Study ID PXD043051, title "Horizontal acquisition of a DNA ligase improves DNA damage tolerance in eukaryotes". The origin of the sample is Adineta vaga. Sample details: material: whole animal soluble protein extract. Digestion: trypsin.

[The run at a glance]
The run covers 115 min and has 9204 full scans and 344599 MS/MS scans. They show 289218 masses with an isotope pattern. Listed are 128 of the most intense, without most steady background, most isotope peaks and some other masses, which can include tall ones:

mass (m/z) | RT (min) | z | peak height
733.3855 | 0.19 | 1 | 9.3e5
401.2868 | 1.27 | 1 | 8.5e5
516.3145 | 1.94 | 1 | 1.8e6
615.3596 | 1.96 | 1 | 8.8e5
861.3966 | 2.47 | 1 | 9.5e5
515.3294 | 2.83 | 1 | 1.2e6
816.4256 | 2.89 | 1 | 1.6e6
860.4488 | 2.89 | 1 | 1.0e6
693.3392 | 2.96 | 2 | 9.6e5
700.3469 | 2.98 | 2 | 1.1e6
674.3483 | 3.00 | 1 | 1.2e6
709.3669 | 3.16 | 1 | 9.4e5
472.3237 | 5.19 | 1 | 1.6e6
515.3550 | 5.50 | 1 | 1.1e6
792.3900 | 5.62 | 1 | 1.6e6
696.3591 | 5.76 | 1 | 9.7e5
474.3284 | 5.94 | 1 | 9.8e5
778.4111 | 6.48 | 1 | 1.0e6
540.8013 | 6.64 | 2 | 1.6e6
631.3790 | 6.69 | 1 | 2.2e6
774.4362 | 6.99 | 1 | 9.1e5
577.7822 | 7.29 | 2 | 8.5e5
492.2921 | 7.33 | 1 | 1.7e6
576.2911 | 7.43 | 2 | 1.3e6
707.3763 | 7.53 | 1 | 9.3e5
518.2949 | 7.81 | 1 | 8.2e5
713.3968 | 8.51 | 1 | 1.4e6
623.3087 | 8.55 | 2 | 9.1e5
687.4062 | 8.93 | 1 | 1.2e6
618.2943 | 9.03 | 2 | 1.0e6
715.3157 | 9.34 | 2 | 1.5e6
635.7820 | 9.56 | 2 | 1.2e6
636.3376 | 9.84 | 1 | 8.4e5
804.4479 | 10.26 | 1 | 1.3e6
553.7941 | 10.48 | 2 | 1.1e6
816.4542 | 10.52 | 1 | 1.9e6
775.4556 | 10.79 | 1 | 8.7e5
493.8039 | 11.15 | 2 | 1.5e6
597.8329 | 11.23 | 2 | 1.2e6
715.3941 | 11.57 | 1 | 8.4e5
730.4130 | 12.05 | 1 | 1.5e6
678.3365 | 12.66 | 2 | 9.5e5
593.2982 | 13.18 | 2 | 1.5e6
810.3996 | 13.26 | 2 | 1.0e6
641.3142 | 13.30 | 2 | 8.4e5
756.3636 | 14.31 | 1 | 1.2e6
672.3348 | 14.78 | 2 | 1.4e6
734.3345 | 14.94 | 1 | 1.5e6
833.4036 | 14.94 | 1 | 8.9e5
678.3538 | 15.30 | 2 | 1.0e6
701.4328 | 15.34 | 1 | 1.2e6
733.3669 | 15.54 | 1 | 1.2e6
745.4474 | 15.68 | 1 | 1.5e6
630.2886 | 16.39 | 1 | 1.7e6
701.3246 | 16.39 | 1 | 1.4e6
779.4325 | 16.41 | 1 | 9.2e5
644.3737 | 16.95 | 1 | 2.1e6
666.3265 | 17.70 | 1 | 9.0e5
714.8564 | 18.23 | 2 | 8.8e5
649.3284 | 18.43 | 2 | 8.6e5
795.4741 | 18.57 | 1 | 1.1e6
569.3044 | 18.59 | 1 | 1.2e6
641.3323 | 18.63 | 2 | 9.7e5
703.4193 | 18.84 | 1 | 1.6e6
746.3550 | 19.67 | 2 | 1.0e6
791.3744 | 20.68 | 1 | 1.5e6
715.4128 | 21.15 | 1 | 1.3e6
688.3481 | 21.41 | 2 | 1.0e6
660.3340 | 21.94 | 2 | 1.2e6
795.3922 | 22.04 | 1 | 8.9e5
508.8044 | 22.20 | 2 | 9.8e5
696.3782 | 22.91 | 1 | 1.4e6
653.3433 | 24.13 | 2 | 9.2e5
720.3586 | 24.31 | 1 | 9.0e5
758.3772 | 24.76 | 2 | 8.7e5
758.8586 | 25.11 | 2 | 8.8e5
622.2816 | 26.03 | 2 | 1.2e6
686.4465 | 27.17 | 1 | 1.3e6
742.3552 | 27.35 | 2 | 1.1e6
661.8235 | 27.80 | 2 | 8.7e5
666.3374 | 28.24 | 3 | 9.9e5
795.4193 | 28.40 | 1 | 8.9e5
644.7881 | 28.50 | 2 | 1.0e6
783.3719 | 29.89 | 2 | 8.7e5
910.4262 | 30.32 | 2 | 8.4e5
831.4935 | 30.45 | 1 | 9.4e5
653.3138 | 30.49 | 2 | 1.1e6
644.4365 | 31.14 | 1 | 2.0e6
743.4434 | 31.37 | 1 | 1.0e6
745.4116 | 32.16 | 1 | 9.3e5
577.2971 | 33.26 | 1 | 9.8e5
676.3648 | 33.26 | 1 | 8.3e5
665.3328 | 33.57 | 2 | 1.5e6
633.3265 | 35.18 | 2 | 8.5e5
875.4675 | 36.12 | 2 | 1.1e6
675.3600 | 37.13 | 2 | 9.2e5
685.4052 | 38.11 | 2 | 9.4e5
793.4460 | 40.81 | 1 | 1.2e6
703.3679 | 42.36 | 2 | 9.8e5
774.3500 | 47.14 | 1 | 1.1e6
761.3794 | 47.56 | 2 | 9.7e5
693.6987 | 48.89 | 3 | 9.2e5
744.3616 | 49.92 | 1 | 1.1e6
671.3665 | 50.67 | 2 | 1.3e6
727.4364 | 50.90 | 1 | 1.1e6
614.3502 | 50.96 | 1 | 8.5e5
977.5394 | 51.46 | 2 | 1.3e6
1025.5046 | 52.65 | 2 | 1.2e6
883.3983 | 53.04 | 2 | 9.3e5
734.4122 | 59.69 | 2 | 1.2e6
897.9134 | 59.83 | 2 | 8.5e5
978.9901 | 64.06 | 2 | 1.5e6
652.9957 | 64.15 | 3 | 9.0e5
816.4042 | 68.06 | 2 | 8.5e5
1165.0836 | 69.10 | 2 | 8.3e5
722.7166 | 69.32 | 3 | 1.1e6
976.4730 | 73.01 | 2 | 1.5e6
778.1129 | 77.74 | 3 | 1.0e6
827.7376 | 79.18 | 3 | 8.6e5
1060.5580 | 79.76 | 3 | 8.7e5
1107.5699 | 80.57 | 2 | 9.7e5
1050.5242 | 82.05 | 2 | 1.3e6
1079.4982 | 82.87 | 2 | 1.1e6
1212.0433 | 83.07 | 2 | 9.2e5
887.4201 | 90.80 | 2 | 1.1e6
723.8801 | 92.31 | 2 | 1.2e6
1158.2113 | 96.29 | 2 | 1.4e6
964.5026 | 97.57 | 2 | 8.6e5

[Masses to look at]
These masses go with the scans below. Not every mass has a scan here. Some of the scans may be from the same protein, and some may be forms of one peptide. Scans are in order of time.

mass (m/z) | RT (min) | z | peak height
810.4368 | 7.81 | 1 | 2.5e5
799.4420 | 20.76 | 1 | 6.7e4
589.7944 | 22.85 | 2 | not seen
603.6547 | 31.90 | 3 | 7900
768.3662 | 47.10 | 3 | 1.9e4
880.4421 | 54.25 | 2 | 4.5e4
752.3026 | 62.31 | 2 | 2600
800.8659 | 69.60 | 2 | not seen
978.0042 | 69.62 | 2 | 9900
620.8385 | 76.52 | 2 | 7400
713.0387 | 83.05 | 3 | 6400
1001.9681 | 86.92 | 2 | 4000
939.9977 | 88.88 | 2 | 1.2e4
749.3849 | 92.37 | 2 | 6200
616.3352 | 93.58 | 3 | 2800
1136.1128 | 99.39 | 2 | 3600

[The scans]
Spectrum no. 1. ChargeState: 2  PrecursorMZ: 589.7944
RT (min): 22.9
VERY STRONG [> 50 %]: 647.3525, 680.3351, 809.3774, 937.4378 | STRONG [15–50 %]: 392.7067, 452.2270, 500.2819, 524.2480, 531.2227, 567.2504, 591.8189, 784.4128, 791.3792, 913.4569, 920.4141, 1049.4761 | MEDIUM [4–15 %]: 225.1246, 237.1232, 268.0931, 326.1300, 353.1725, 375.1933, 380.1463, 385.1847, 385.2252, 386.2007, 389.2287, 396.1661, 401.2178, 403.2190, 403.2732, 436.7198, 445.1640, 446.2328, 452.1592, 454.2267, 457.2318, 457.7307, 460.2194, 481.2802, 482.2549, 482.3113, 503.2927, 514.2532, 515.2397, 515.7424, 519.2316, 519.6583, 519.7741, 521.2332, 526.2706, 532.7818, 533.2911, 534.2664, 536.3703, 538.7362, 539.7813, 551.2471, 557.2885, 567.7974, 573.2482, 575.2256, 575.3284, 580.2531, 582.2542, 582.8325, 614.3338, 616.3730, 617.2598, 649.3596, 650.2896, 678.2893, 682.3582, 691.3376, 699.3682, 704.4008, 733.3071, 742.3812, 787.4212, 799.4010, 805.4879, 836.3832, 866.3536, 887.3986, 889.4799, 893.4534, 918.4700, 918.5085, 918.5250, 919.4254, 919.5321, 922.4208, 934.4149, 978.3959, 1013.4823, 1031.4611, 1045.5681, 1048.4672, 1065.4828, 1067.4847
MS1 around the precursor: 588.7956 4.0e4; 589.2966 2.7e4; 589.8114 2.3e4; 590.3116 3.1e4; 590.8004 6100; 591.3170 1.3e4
Candidate sequences:
  IQQEIDNYR | very strong, 98%
Fragment ions: b2-NH3 at 225.1246, y3 at 452.2270, y7-H2O++ at 460.2194, y8-H2O++ at 524.2480, y4 at 567.2504, y5 at 680.3351, y6 at 809.3774, y7-H2O at 919.4254, y7-NH3 at 920.4141, y7 at 937.4378, y8-NH3 at 1048.4672, y8 at 1065.4828

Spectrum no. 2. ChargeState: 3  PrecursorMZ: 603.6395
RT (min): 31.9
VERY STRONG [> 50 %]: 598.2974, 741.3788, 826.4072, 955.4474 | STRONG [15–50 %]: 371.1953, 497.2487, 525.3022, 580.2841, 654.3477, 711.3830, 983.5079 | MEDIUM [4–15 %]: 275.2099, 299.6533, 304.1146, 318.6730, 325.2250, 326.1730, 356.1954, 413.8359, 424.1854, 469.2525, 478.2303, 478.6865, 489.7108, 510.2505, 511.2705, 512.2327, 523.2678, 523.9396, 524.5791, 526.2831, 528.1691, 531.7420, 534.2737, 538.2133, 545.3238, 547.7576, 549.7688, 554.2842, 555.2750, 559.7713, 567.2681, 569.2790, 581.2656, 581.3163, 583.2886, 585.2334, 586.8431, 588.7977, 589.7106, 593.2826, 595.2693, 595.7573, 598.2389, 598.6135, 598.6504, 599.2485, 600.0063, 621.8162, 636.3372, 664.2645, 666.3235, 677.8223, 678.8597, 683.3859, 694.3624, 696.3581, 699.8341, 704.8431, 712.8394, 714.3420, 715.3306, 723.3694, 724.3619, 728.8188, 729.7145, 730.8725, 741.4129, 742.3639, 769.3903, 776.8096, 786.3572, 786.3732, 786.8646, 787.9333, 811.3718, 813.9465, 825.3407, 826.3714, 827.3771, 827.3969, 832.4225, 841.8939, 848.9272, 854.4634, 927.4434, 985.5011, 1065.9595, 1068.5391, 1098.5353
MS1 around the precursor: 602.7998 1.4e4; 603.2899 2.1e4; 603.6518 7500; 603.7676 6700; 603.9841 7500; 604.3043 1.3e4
Candidate sequences:
  DRPQTLDEISESYKK | very strong, 99%
Fragment ions: y2 at 275.2099, b5++ at 299.6533, SES internal at 304.1146, y5-H2O++ at 318.6730, b6++ at 356.1954, y6++ at 371.1953, a4 at 469.2525, b8++ at 478.2303, b4 at 497.2487, y4 at 525.3022, y9++ at 549.7688, PQTLD internal at 555.2750, b10-H2O++ at 569.2790, b5-H2O at 580.2841, b5-NH3 at 581.2656, b5 at 598.2974, y5-H2O at 636.3372, y5 at 654.3477, b12-NH3++ at 677.8223, a6 at 683.3859, b6-NH3 at 694.3624, b6 at 711.3830, y6-H2O at 723.3694, y6-NH3 at 724.3619, y6 at 741.3788, y13++ at 769.3903, b7 at 826.4072, y7 at 854.4634, b8 at 955.4474, y8 at 983.5079, b9 at 1068.5391, y9 at 1098.5353

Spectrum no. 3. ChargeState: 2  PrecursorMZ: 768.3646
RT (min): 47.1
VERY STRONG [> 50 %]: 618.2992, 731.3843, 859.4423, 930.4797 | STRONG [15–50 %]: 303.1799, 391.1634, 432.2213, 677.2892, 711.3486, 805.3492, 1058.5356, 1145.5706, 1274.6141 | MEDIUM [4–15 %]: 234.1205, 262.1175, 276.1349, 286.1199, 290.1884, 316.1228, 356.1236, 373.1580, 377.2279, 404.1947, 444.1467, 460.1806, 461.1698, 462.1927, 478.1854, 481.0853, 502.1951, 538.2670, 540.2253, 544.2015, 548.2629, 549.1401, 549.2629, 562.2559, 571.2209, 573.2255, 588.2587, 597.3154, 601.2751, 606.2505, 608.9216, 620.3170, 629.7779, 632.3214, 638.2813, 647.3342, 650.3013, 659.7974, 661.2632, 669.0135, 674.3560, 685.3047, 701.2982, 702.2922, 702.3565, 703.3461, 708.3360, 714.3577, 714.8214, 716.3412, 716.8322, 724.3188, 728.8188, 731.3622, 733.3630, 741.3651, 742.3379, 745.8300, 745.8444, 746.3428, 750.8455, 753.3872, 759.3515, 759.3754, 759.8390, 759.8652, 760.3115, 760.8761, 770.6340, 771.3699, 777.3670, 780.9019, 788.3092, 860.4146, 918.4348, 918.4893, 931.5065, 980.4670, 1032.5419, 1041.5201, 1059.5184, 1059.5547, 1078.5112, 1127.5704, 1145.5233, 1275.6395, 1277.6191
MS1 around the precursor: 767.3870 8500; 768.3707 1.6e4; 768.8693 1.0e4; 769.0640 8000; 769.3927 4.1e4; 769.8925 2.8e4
Candidate sequences:
  NFESQAQIWEQR | very strong, 99%
Fragment ions: a2 at 234.1205, b2 at 262.1175, y2 at 303.1799, b3 at 391.1634, y3 at 432.2213, b4-H2O at 460.1806, b4-NH3 at 461.1698, y4-NH3 at 601.2751, b5 at 606.2505, y4 at 618.2992, b6 at 677.2892, y11++ at 711.3486, y5-NH3 at 714.3577, y5 at 731.3843, p-H2O++ at 759.3515, b7 at 805.3492, y6 at 859.4423, b8 at 918.4348, y7 at 930.4797, y8-NH3 at 1041.5201, y8 at 1058.5356, y9-H2O at 1127.5704, y9 at 1145.5706, y10 at 1274.6141

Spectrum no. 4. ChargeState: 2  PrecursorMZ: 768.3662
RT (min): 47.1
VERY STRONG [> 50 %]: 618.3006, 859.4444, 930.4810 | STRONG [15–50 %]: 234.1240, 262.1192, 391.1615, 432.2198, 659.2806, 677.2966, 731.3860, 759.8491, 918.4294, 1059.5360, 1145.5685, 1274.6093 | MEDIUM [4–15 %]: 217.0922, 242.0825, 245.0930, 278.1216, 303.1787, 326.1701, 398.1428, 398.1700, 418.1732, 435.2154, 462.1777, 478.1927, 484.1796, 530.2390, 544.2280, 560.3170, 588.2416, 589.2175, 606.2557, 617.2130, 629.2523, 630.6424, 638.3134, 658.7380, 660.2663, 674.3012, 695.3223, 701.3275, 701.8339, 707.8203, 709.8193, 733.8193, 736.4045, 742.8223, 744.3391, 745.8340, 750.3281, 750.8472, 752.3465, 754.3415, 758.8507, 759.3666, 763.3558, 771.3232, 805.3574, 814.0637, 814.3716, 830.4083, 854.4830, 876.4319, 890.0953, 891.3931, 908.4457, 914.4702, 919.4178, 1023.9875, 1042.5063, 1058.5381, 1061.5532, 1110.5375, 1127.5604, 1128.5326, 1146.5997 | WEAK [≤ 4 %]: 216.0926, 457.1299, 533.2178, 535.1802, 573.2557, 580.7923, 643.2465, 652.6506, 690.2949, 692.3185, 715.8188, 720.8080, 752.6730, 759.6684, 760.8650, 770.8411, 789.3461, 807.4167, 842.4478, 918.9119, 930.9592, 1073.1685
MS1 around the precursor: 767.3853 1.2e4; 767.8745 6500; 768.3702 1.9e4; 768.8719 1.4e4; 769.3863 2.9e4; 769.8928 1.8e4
The same precursor as scan 3 and at about the same time. The peaks in common include that scan's y3, y4, y5, y6, y7, y8, y9 and y10.
Candidate sequences:
  NFESQAQIWEQR | very strong, 99%
Fragment ions: a2 at 234.1240, b2-NH3 at 245.0930, b2 at 262.1192, y2 at 303.1787, b3 at 391.1615, y3 at 432.2198, b4 at 478.1927, b5-H2O at 588.2416, b5-NH3 at 589.2175, b5 at 606.2557, y4 at 618.3006, b6-H2O at 659.2806, b6-NH3 at 660.2663, b6 at 677.2966, y5 at 731.3860, p-H2O++ at 759.3666, p-NH3++ at 759.8491, b7 at 805.3574, y6 at 859.4444, b8 at 918.4294, y7 at 930.4810, y8 at 1058.5381, y9-H2O at 1127.5604, y9-NH3 at 1128.5326, y9 at 1145.5685, y10 at 1274.6093

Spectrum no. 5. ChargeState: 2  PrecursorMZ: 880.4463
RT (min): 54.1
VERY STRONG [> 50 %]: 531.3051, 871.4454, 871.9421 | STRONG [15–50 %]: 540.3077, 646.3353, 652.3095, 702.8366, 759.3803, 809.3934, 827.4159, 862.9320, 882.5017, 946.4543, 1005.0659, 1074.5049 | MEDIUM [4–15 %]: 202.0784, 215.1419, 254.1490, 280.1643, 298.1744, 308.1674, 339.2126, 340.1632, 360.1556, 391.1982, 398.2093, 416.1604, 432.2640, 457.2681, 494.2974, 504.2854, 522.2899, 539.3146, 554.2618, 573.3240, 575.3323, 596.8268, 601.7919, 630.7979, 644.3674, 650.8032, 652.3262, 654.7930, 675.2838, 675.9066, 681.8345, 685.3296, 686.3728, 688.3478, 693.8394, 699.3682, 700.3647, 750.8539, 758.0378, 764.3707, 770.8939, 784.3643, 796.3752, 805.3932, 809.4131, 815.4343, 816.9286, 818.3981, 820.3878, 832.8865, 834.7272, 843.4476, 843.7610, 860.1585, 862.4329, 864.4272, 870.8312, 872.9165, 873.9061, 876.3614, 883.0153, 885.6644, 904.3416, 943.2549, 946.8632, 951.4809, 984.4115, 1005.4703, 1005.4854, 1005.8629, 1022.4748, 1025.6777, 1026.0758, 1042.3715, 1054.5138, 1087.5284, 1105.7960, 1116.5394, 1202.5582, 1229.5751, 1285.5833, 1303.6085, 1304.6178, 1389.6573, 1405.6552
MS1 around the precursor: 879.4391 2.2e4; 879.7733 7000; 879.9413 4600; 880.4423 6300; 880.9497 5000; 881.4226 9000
Candidate sequences:
  ELLTTQQHYDWGLR | very strong, 99%
Fragment ions: a2 at 215.1419, b4 at 457.2681, y4 at 531.3051, b5-H2O at 540.3077, y9++ at 601.7919, y5 at 646.3353, y10++ at 652.3095, b6 at 686.3728, y11-H2O++ at 693.8394, y11++ at 702.8366, y12-NH3++ at 750.8539, y12++ at 759.3803, y6 at 809.3934, p-H2O++ at 871.4454, p-NH3++ at 871.9421, y7 at 946.4543, b8 at 951.4809, y8 at 1074.5049, y9 at 1202.5582, b10 at 1229.5751, y10-H2O at 1285.5833, y10 at 1303.6085, y10 isotope at 1304.6178

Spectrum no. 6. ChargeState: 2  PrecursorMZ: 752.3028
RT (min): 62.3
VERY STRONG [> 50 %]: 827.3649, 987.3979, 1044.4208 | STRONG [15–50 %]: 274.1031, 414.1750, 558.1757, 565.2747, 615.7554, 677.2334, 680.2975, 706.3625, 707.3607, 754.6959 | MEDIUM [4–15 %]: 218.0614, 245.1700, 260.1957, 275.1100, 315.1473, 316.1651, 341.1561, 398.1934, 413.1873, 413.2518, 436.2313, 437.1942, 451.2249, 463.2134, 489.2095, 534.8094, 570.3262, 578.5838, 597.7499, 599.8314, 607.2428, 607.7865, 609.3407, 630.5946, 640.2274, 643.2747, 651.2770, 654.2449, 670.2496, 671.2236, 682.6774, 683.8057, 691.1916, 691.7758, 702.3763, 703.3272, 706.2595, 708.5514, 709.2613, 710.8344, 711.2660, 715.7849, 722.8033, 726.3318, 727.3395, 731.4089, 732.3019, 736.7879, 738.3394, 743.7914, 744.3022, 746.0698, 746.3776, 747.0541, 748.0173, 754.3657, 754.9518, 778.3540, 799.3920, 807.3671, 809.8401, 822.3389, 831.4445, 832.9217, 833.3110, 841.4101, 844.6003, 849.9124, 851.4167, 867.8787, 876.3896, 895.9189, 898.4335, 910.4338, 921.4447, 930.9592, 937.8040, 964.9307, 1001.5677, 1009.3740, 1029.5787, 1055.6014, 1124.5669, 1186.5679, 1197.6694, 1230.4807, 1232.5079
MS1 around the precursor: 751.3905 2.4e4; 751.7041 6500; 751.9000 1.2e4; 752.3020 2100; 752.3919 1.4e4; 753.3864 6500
Candidate sequences:
  SDAWGC[+57.0215]FDEFNR | very strong, 99%
Fragment ions: b3 at 274.1031, AWG internal at 315.1473, y3 at 436.2313, y4 at 565.2747, y9-NH3++ at 607.2428, y9++ at 615.7554, y10++ at 651.2770, b6 at 677.2334, y5 at 680.2975, p-NH3++ at 743.7914, y6 at 827.3649, y7 at 987.3979, y8 at 1044.4208, y9 at 1230.4807

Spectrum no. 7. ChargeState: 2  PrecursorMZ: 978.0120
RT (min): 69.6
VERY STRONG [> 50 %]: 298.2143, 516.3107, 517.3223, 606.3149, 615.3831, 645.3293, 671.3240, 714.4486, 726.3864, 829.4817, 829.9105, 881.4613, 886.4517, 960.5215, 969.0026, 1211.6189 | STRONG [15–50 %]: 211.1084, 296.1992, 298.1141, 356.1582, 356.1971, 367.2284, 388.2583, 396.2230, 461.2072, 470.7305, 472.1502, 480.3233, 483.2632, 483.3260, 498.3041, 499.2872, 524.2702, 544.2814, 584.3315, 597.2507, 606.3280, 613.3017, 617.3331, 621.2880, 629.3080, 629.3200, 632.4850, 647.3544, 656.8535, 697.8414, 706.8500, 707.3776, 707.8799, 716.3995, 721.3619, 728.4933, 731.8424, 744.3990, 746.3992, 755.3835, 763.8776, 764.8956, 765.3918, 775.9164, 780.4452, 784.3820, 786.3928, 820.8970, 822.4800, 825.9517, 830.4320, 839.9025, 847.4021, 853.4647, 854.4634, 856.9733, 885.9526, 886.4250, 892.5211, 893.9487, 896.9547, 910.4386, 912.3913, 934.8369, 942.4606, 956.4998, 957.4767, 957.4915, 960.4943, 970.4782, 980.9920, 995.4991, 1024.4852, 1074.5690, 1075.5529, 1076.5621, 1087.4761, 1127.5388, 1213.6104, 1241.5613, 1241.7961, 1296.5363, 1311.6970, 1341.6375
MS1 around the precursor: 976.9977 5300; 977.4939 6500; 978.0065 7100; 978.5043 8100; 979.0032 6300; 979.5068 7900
Candidate sequences:
  ALIMDTVHNMDVVQQLK | very strong, 99%
Fragment ions: b3 at 298.2143, y3 at 388.2583, IMDT internal at 461.2072, y4-H2O at 498.3041, y4-NH3 at 499.2872, y4 at 516.3107, b5 at 544.2814, y10++ at 606.3149, y5 at 615.3831, a6 at 617.3331, b11++ at 621.2880, b6 at 645.3293, y6 at 714.4486, a7 at 716.3995, b7-H2O at 726.3864, b7 at 744.3990, y13-NH3++ at 755.3835, y13++ at 763.8776, b14++ at 784.3820, y14-NH3++ at 820.8970, y7 at 829.4817, b15-NH3++ at 839.9025, a8 at 853.4647, b8 at 881.4613, y15++ at 885.9526, y8 at 960.5215, p-H2O++ at 969.0026, b9 at 995.4991, y9 at 1074.5690, y10 at 1211.6189, b11 at 1241.5613

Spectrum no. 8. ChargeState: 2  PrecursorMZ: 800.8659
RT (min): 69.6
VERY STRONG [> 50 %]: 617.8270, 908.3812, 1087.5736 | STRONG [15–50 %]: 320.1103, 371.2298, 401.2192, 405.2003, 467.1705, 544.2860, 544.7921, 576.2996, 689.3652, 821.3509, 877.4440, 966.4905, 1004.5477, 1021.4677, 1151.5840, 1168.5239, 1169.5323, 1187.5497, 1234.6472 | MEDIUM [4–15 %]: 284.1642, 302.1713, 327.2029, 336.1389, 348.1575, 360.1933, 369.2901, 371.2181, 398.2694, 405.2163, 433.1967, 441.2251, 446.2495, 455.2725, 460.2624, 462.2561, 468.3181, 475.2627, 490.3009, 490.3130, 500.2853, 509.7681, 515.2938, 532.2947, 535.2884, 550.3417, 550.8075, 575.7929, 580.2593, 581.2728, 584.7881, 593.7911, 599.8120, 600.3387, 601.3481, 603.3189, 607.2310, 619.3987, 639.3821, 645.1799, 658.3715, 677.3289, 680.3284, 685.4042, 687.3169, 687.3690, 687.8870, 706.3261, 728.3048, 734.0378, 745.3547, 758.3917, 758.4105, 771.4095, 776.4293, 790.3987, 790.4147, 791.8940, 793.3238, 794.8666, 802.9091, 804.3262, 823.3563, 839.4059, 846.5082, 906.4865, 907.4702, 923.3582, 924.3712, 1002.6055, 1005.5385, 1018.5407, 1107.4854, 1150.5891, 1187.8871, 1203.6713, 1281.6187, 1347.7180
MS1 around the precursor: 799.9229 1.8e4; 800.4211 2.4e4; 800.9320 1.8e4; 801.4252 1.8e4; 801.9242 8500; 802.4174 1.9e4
Candidate sequences:
  MGMIFLSDEDTDVK | very strong, 99%
Fragment ions: b3 at 320.1103, a4 at 405.2003, b4 at 433.1967, y4 at 462.2561, b5 at 580.2593, y6 at 706.3261, y7-NH3 at 804.3262, y7 at 821.3509, y8 at 908.3812, y9 at 1021.4677, y10 at 1168.5239, y10 isotope at 1169.5323, y11 at 1281.6187

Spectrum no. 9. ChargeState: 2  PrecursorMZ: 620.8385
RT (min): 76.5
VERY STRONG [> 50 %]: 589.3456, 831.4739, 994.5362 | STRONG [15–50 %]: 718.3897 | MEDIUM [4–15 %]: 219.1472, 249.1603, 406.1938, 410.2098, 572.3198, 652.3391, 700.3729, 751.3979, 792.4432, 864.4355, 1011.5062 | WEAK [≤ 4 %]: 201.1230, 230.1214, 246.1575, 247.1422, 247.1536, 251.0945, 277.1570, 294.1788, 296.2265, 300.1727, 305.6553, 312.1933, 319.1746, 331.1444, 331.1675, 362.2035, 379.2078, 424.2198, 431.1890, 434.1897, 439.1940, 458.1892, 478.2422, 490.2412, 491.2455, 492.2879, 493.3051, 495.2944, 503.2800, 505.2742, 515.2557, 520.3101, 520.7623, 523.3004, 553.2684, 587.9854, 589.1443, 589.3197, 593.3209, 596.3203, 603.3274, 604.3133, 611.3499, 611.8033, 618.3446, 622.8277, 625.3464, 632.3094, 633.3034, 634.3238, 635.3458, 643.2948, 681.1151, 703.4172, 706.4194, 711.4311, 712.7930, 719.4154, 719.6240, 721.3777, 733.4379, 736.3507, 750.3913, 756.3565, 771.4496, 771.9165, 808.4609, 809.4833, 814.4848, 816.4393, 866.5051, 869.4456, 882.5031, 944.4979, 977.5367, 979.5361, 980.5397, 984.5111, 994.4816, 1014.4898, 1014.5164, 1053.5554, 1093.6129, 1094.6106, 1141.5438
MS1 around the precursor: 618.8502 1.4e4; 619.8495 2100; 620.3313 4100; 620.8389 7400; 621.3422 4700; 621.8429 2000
Candidate sequences:
  FVYLEPIFGR | very strong, 99%
Fragment ions: a2 at 219.1472, b2 at 247.1422, YL-CO internal at 249.1603, YL internal at 277.1570, y3 at 379.2078, b3 at 410.2098, y4 at 492.2879, a4 at 495.2944, b4-H2O at 505.2742, b4 at 523.3004, y5-NH3 at 572.3198, y5 at 589.3456, b5-H2O at 634.3238, b5 at 652.3391, y6-H2O at 700.3729, y6 at 718.3897, y7 at 831.4739, y8 at 994.5362, y9 at 1093.6129, y9 isotope at 1094.6106

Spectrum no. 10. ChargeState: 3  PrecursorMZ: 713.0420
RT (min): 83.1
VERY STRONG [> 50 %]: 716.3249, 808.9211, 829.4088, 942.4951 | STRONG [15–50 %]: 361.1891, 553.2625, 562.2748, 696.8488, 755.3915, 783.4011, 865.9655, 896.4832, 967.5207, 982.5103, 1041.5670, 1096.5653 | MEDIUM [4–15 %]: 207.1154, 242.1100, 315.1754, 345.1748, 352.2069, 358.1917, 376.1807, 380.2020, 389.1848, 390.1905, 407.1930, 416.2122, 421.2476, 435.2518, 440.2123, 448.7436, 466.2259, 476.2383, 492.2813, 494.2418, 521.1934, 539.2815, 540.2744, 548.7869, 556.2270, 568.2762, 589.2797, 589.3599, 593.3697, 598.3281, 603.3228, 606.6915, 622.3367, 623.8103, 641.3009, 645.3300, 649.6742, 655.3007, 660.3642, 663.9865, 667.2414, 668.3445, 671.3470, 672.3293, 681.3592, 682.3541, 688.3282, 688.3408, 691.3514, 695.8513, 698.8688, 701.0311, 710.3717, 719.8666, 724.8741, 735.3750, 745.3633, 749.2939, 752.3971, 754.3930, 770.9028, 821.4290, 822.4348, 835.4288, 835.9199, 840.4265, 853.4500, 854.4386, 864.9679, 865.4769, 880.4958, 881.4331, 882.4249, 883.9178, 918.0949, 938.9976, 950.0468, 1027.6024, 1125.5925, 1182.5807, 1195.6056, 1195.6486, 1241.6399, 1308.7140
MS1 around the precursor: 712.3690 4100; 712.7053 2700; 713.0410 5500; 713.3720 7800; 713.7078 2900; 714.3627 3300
Candidate sequences:
  SKPNNELIAEVLLYSDGFK | very strong, 99%
Fragment ions: b8++ at 448.7436, y4 at 466.2259, b10-NH3++ at 540.2744, b10++ at 548.7869, y5 at 553.2625, PNNEL internal at 568.2762, PNNELI internal at 681.3592, y6 at 716.3249, b7 at 783.4011, y7 at 829.4088, b8 at 896.4832, y8 at 942.4951, b9 at 967.5207, y9 at 1041.5670, b10 at 1096.5653, y11 at 1241.6399, b12 at 1308.7140

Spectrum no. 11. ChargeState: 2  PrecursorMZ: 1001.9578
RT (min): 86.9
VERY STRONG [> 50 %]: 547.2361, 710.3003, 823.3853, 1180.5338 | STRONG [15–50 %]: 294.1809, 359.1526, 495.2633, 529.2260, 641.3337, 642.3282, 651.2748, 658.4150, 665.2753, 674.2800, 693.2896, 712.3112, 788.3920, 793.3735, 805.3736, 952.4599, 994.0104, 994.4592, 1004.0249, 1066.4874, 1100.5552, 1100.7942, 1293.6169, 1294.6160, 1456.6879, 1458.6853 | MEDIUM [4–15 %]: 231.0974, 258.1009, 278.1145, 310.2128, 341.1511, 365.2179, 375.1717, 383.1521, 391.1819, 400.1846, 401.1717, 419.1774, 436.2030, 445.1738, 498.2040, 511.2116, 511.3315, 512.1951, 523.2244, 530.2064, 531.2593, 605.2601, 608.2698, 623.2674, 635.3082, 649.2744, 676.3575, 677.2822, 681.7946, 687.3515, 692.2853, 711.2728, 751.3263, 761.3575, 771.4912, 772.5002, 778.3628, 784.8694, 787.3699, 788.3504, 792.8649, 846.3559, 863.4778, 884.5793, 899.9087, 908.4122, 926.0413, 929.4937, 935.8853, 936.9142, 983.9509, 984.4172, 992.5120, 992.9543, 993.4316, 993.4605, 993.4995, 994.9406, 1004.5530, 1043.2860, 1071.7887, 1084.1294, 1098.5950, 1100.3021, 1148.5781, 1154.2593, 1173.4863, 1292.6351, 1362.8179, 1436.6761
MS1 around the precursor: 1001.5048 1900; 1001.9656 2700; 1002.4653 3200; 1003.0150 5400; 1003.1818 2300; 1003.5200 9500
Candidate sequences:
  STTEQYINDYFFEAFK | very strong, 99%
Fragment ions: y2 at 294.1809, y3 at 365.2179, a4 at 391.1819, b4-H2O at 401.1717, b4 at 419.1774, b5-H2O at 529.2260, b5-NH3 at 530.2064, b5 at 547.2361, y5 at 641.3337, b6-H2O at 692.2853, b6 at 710.3003, y6 at 788.3920, y12++ at 792.8649, y12++ isotope at 793.3735, b7-H2O at 805.3736, b7 at 823.3853, p-H2O++ at 992.9543, p-H2O++ isotope at 993.4605, y8 at 1066.4874, y9 at 1180.5338, y10 at 1293.6169, y10 isotope at 1294.6160, y11 at 1456.6879

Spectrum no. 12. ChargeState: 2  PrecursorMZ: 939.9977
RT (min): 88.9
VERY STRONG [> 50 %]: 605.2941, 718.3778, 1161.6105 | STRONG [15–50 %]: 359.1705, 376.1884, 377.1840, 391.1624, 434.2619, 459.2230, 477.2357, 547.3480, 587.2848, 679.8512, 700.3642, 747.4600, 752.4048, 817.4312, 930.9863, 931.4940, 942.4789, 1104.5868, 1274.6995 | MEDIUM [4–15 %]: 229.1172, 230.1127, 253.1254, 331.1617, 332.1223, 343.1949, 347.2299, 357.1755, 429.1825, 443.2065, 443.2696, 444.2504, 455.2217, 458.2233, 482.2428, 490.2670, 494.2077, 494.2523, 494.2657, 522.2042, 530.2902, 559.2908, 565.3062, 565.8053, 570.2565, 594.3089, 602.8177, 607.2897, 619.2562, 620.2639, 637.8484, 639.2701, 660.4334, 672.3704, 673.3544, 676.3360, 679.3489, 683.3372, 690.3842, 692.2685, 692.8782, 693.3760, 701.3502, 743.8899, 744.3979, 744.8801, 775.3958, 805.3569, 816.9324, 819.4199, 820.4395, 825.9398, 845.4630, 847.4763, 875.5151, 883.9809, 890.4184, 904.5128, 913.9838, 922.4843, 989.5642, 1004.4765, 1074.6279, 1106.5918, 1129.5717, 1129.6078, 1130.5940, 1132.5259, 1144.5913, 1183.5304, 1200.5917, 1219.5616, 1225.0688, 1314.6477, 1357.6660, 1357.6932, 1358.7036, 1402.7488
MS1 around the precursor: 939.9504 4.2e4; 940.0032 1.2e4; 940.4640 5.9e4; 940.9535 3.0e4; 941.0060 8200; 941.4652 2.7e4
Candidate sequences:
  DLFTQIGDNQSLLSSLK | very strong, 99%
Fragment ions: b2 at 229.1172, TQ internal at 230.1127, y3 at 347.2299, FTQ-H2O internal at 359.1705, b3 at 376.1884, FTQ internal at 377.1840, y4 at 434.2619, b4-H2O at 459.2230, b4 at 477.2357, LFTQ internal at 490.2670, y5 at 547.3480, b5-H2O at 587.2848, b5 at 605.2941, y12++ at 637.8484, y6 at 660.4334, a6 at 690.3842, y13-H2O++ at 692.8782, y13-NH3++ at 693.3760, b6-H2O at 700.3642, b6-NH3 at 701.3502, b6 at 718.3778, y14-NH3++ at 743.8899, y14-NH3++ isotope at 744.3979, y7 at 747.4600, y14++ at 752.4048, b7 at 775.3958, y15-H2O++ at 816.9324, y15-NH3++ at 817.4312, y15++ at 825.9398, y8 at 875.5151, b8 at 890.4184, p-H2O++ at 930.9863, p-NH3++ at 931.4940, y9 at 989.5642, b9 at 1004.4765, y10 at 1104.5868, b10 at 1132.5259, y11-NH3 at 1144.5913, y11 at 1161.6105, b11 at 1219.5616, y12 at 1274.6995, b12-H2O at 1314.6477, y13 at 1402.7488

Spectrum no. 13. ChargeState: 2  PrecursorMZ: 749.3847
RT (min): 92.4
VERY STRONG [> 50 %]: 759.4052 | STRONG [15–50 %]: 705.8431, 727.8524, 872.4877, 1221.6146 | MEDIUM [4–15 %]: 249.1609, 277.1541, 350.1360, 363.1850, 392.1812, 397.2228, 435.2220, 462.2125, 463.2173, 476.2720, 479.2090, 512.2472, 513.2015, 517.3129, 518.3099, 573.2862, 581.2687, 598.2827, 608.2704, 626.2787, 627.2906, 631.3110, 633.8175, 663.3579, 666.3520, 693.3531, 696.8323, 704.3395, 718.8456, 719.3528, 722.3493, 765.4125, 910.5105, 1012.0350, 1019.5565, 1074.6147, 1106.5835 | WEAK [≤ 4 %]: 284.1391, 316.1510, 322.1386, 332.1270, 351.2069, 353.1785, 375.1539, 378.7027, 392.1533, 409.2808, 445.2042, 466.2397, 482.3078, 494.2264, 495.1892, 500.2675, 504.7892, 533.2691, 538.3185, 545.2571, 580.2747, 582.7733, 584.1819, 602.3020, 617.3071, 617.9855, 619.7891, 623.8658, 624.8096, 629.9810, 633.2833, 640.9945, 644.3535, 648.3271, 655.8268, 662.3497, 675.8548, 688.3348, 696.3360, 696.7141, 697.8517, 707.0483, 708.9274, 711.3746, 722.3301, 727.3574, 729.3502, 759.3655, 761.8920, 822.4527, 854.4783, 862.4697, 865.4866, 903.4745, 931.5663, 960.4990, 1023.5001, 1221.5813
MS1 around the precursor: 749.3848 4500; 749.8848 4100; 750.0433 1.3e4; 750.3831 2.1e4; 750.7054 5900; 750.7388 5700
Candidate sequences:
  YLDSFLPWLDTK | very strong, 99%
Fragment ions: a2 at 249.1609, b2 at 277.1541, PW internal at 284.1391, LDS internal at 316.1510, DSF internal at 350.1360, y3 at 363.1850, b3 at 392.1812, LPW internal at 397.2228, LDSF internal at 463.2173, y4 at 476.2720, b4 at 479.2090, PWLD internal at 512.2472, a5 at 598.2827, y10-H2O++ at 602.3020, b5-H2O at 608.2704, b5 at 626.2787, y5 at 662.3497, y6 at 759.4052, y7-H2O at 854.4783, y7 at 872.4877, y8 at 1019.5565, y9 at 1106.5835, y10 at 1221.6146

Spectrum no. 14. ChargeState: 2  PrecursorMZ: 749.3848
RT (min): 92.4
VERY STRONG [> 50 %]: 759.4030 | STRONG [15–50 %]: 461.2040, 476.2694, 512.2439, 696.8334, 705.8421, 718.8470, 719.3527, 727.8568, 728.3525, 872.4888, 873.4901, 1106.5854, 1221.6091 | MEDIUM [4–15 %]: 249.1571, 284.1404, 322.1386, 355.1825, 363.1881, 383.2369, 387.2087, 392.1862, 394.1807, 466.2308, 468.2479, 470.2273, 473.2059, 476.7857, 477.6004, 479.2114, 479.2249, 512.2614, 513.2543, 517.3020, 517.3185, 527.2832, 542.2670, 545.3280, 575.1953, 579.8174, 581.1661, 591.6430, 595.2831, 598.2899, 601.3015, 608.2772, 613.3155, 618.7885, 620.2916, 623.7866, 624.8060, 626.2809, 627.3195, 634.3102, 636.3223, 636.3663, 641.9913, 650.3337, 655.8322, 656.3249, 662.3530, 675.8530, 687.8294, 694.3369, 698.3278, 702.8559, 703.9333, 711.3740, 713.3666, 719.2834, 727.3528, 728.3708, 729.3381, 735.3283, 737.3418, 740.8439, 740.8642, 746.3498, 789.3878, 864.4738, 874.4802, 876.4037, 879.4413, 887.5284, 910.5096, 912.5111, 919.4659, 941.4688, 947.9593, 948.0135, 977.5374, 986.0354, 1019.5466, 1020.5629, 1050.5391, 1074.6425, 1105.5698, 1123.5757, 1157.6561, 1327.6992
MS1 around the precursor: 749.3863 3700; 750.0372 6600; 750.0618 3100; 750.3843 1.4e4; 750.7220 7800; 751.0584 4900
Same precursor as scan 13 and at about the same time. The peaks in common include scan 13's y3, y4, y5, y6, y7, y8, y9 and y10.
Candidate sequences:
  YLDSFLPWLDTK | very strong, 99%
Fragment ions: a2 at 249.1571, y3 at 363.1881, b3 at 392.1862, b4-H2O at 461.2040, y4 at 476.2694, b4 at 479.2114, a5 at 598.2899, b5-H2O at 608.2772, b5 at 626.2809, y5 at 662.3530, p-NH3++ at 740.8642, y6 at 759.4030, y7 at 872.4888, y8 at 1019.5466, y9 at 1106.5854, y10 at 1221.6091

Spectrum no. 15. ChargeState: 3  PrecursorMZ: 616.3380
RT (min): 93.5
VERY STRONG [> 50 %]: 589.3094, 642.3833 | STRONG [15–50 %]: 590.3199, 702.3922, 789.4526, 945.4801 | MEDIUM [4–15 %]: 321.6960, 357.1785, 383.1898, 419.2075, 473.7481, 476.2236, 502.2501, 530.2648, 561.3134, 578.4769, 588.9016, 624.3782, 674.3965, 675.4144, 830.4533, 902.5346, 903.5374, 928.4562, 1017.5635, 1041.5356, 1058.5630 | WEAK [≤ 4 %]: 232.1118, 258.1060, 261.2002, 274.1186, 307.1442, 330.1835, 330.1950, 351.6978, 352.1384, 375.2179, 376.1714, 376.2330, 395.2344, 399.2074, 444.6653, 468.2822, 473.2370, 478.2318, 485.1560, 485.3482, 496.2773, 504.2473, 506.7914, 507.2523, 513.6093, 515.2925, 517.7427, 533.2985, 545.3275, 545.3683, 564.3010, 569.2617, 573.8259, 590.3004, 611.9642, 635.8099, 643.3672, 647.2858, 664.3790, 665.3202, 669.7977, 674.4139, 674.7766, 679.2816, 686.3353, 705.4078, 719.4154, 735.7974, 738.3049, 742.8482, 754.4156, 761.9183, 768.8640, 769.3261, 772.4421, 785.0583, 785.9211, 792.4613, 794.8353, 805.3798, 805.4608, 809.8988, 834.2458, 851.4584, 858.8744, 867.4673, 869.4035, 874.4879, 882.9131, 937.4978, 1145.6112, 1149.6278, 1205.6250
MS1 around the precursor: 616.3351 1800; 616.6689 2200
Candidate sequences:
  RFDGLLQDIFPGIDLK | very strong, 99%
Fragment ions: y6++ at 321.6960, b6++ at 351.6978, LQD internal at 357.1785, y3 at 375.2179, PGID internal at 383.1898, y7++ at 395.2344, b3 at 419.2075, b8++ at 473.2370, b4 at 476.2236, PGIDL internal at 496.2773, QDIF internal at 504.2473, y5 at 545.3275, a5 at 561.3134, y10-H2O++ at 564.3010, b5 at 589.3094, y6-H2O at 624.3782, y6 at 642.3833, a6 at 674.3965, b6 at 702.3922, y7 at 789.4526, b7 at 830.4533, y8 at 902.5346, y8 isotope at 903.5374, b8-NH3 at 928.4562, b8 at 945.4801, y9 at 1017.5635, b9-NH3 at 1041.5356, b9 at 1058.5630, y10 at 1145.6112, b10 at 1205.6250

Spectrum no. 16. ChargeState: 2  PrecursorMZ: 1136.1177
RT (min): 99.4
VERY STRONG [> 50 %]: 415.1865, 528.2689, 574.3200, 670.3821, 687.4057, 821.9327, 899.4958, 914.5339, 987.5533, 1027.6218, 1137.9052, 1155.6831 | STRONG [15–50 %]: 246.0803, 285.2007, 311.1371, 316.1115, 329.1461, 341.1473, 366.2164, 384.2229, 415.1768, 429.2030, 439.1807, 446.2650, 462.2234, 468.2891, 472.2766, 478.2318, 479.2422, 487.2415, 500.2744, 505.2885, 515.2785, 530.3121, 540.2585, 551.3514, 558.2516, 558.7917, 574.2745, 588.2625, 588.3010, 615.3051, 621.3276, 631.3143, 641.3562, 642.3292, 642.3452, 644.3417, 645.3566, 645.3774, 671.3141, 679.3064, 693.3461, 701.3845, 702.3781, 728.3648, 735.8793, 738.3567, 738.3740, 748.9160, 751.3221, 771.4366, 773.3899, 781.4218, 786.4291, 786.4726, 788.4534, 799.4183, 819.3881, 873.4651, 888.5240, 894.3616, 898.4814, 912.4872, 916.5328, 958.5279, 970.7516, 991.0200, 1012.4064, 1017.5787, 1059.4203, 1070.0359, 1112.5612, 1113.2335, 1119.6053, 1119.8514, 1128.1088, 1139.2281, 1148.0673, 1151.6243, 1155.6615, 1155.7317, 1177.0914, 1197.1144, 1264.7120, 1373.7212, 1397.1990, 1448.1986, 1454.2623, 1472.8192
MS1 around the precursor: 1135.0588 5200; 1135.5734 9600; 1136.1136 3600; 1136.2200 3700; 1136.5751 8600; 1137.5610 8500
Candidate sequences:
  LDEAVLSAVSMQIQVIQDALK | very strong, 99%
Fragment ions: DEAV internal at 415.1865, b4 at 429.2030, y4 at 446.2650, a5 at 500.2744, b5 at 528.2689, y5 at 574.3200, b6 at 641.3562, y6-NH3 at 670.3821, y6 at 687.4057, b8-H2O at 781.4218, y7 at 786.4726, b8 at 799.4183, b9 at 898.4814, y8 at 914.5339, y9 at 1027.6218, y10 at 1155.6831, y12 at 1373.7212, y13 at 1472.8192

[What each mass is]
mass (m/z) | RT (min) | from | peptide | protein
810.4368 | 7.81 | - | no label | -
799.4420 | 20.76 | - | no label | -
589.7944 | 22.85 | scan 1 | IQQEIDNYR | Cytoplasmic dynein 2 heavy chain 1 (A0A814PFK8)
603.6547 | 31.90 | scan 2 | DRPQTLDEISESYKK | Cytoplasmic dynein 2 heavy chain 1 (A0A814PFK8)
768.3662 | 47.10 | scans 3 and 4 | NFESQAQIWEQR | Cytoplasmic dynein 2 heavy chain 1 (A0A814PFK8)
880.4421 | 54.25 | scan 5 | ELLTTQQHYDWGLR | Cytoplasmic dynein 2 heavy chain 1 (A0A814PFK8)
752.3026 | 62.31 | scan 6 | SDAWGC[+57.0215]FDEFNR | Cytoplasmic dynein 2 heavy chain 1 (A0A814PFK8)
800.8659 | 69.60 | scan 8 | MGMIFLSDEDTDVK | Cytoplasmic dynein 2 heavy chain 1 (A0A814PFK8)
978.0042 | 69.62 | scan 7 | ALIMDTVHNMDVVQQLK | Cytoplasmic dynein 2 heavy chain 1 (A0A814PFK8)
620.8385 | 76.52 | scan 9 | FVYLEPIFGR | Cytoplasmic dynein 2 heavy chain 1 (A0A814PFK8)
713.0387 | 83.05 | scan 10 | SKPNNELIAEVLLYSDGFK | Cytoplasmic dynein 2 heavy chain 1 (A0A814PFK8)
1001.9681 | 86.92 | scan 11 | STTEQYINDYFFEAFK | Cytoplasmic dynein 2 heavy chain 1 (A0A814PFK8)
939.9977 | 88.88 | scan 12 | DLFTQIGDNQSLLSSLK | Cytoplasmic dynein 2 heavy chain 1 (A0A814PFK8)
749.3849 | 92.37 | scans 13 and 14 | YLDSFLPWLDTK | Cytoplasmic dynein 2 heavy chain 1 (A0A814PFK8)
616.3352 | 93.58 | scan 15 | RFDGLLQDIFPGIDLK | Cytoplasmic dynein 2 heavy chain 1 (A0A814PFK8)
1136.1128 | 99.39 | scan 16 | LDEAVLSAVSMQIQVIQDALK | Cytoplasmic dynein 2 heavy chain 1 (A0A814PFK8)

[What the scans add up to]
- Scans 1, 2, 3, 4, 5, 6, 7, 8, 9, 10, 11, 12, 13, 14, 15 and 16: 14 peptides of Cytoplasmic dynein 2 heavy chain 1 (XAT740_LOCUS18545, A0A814PFK8, Adineta ricciae). These scans cover residues 997-1011, 1231-1239, 1345-1361, 1368-1379, 1397-1406, 1643-1659, 1778-1810, 1862-1880, 1898-1911, 1962-1977, 2155-2168, 2184-2199 and 2316-2327 of its 4336 residues.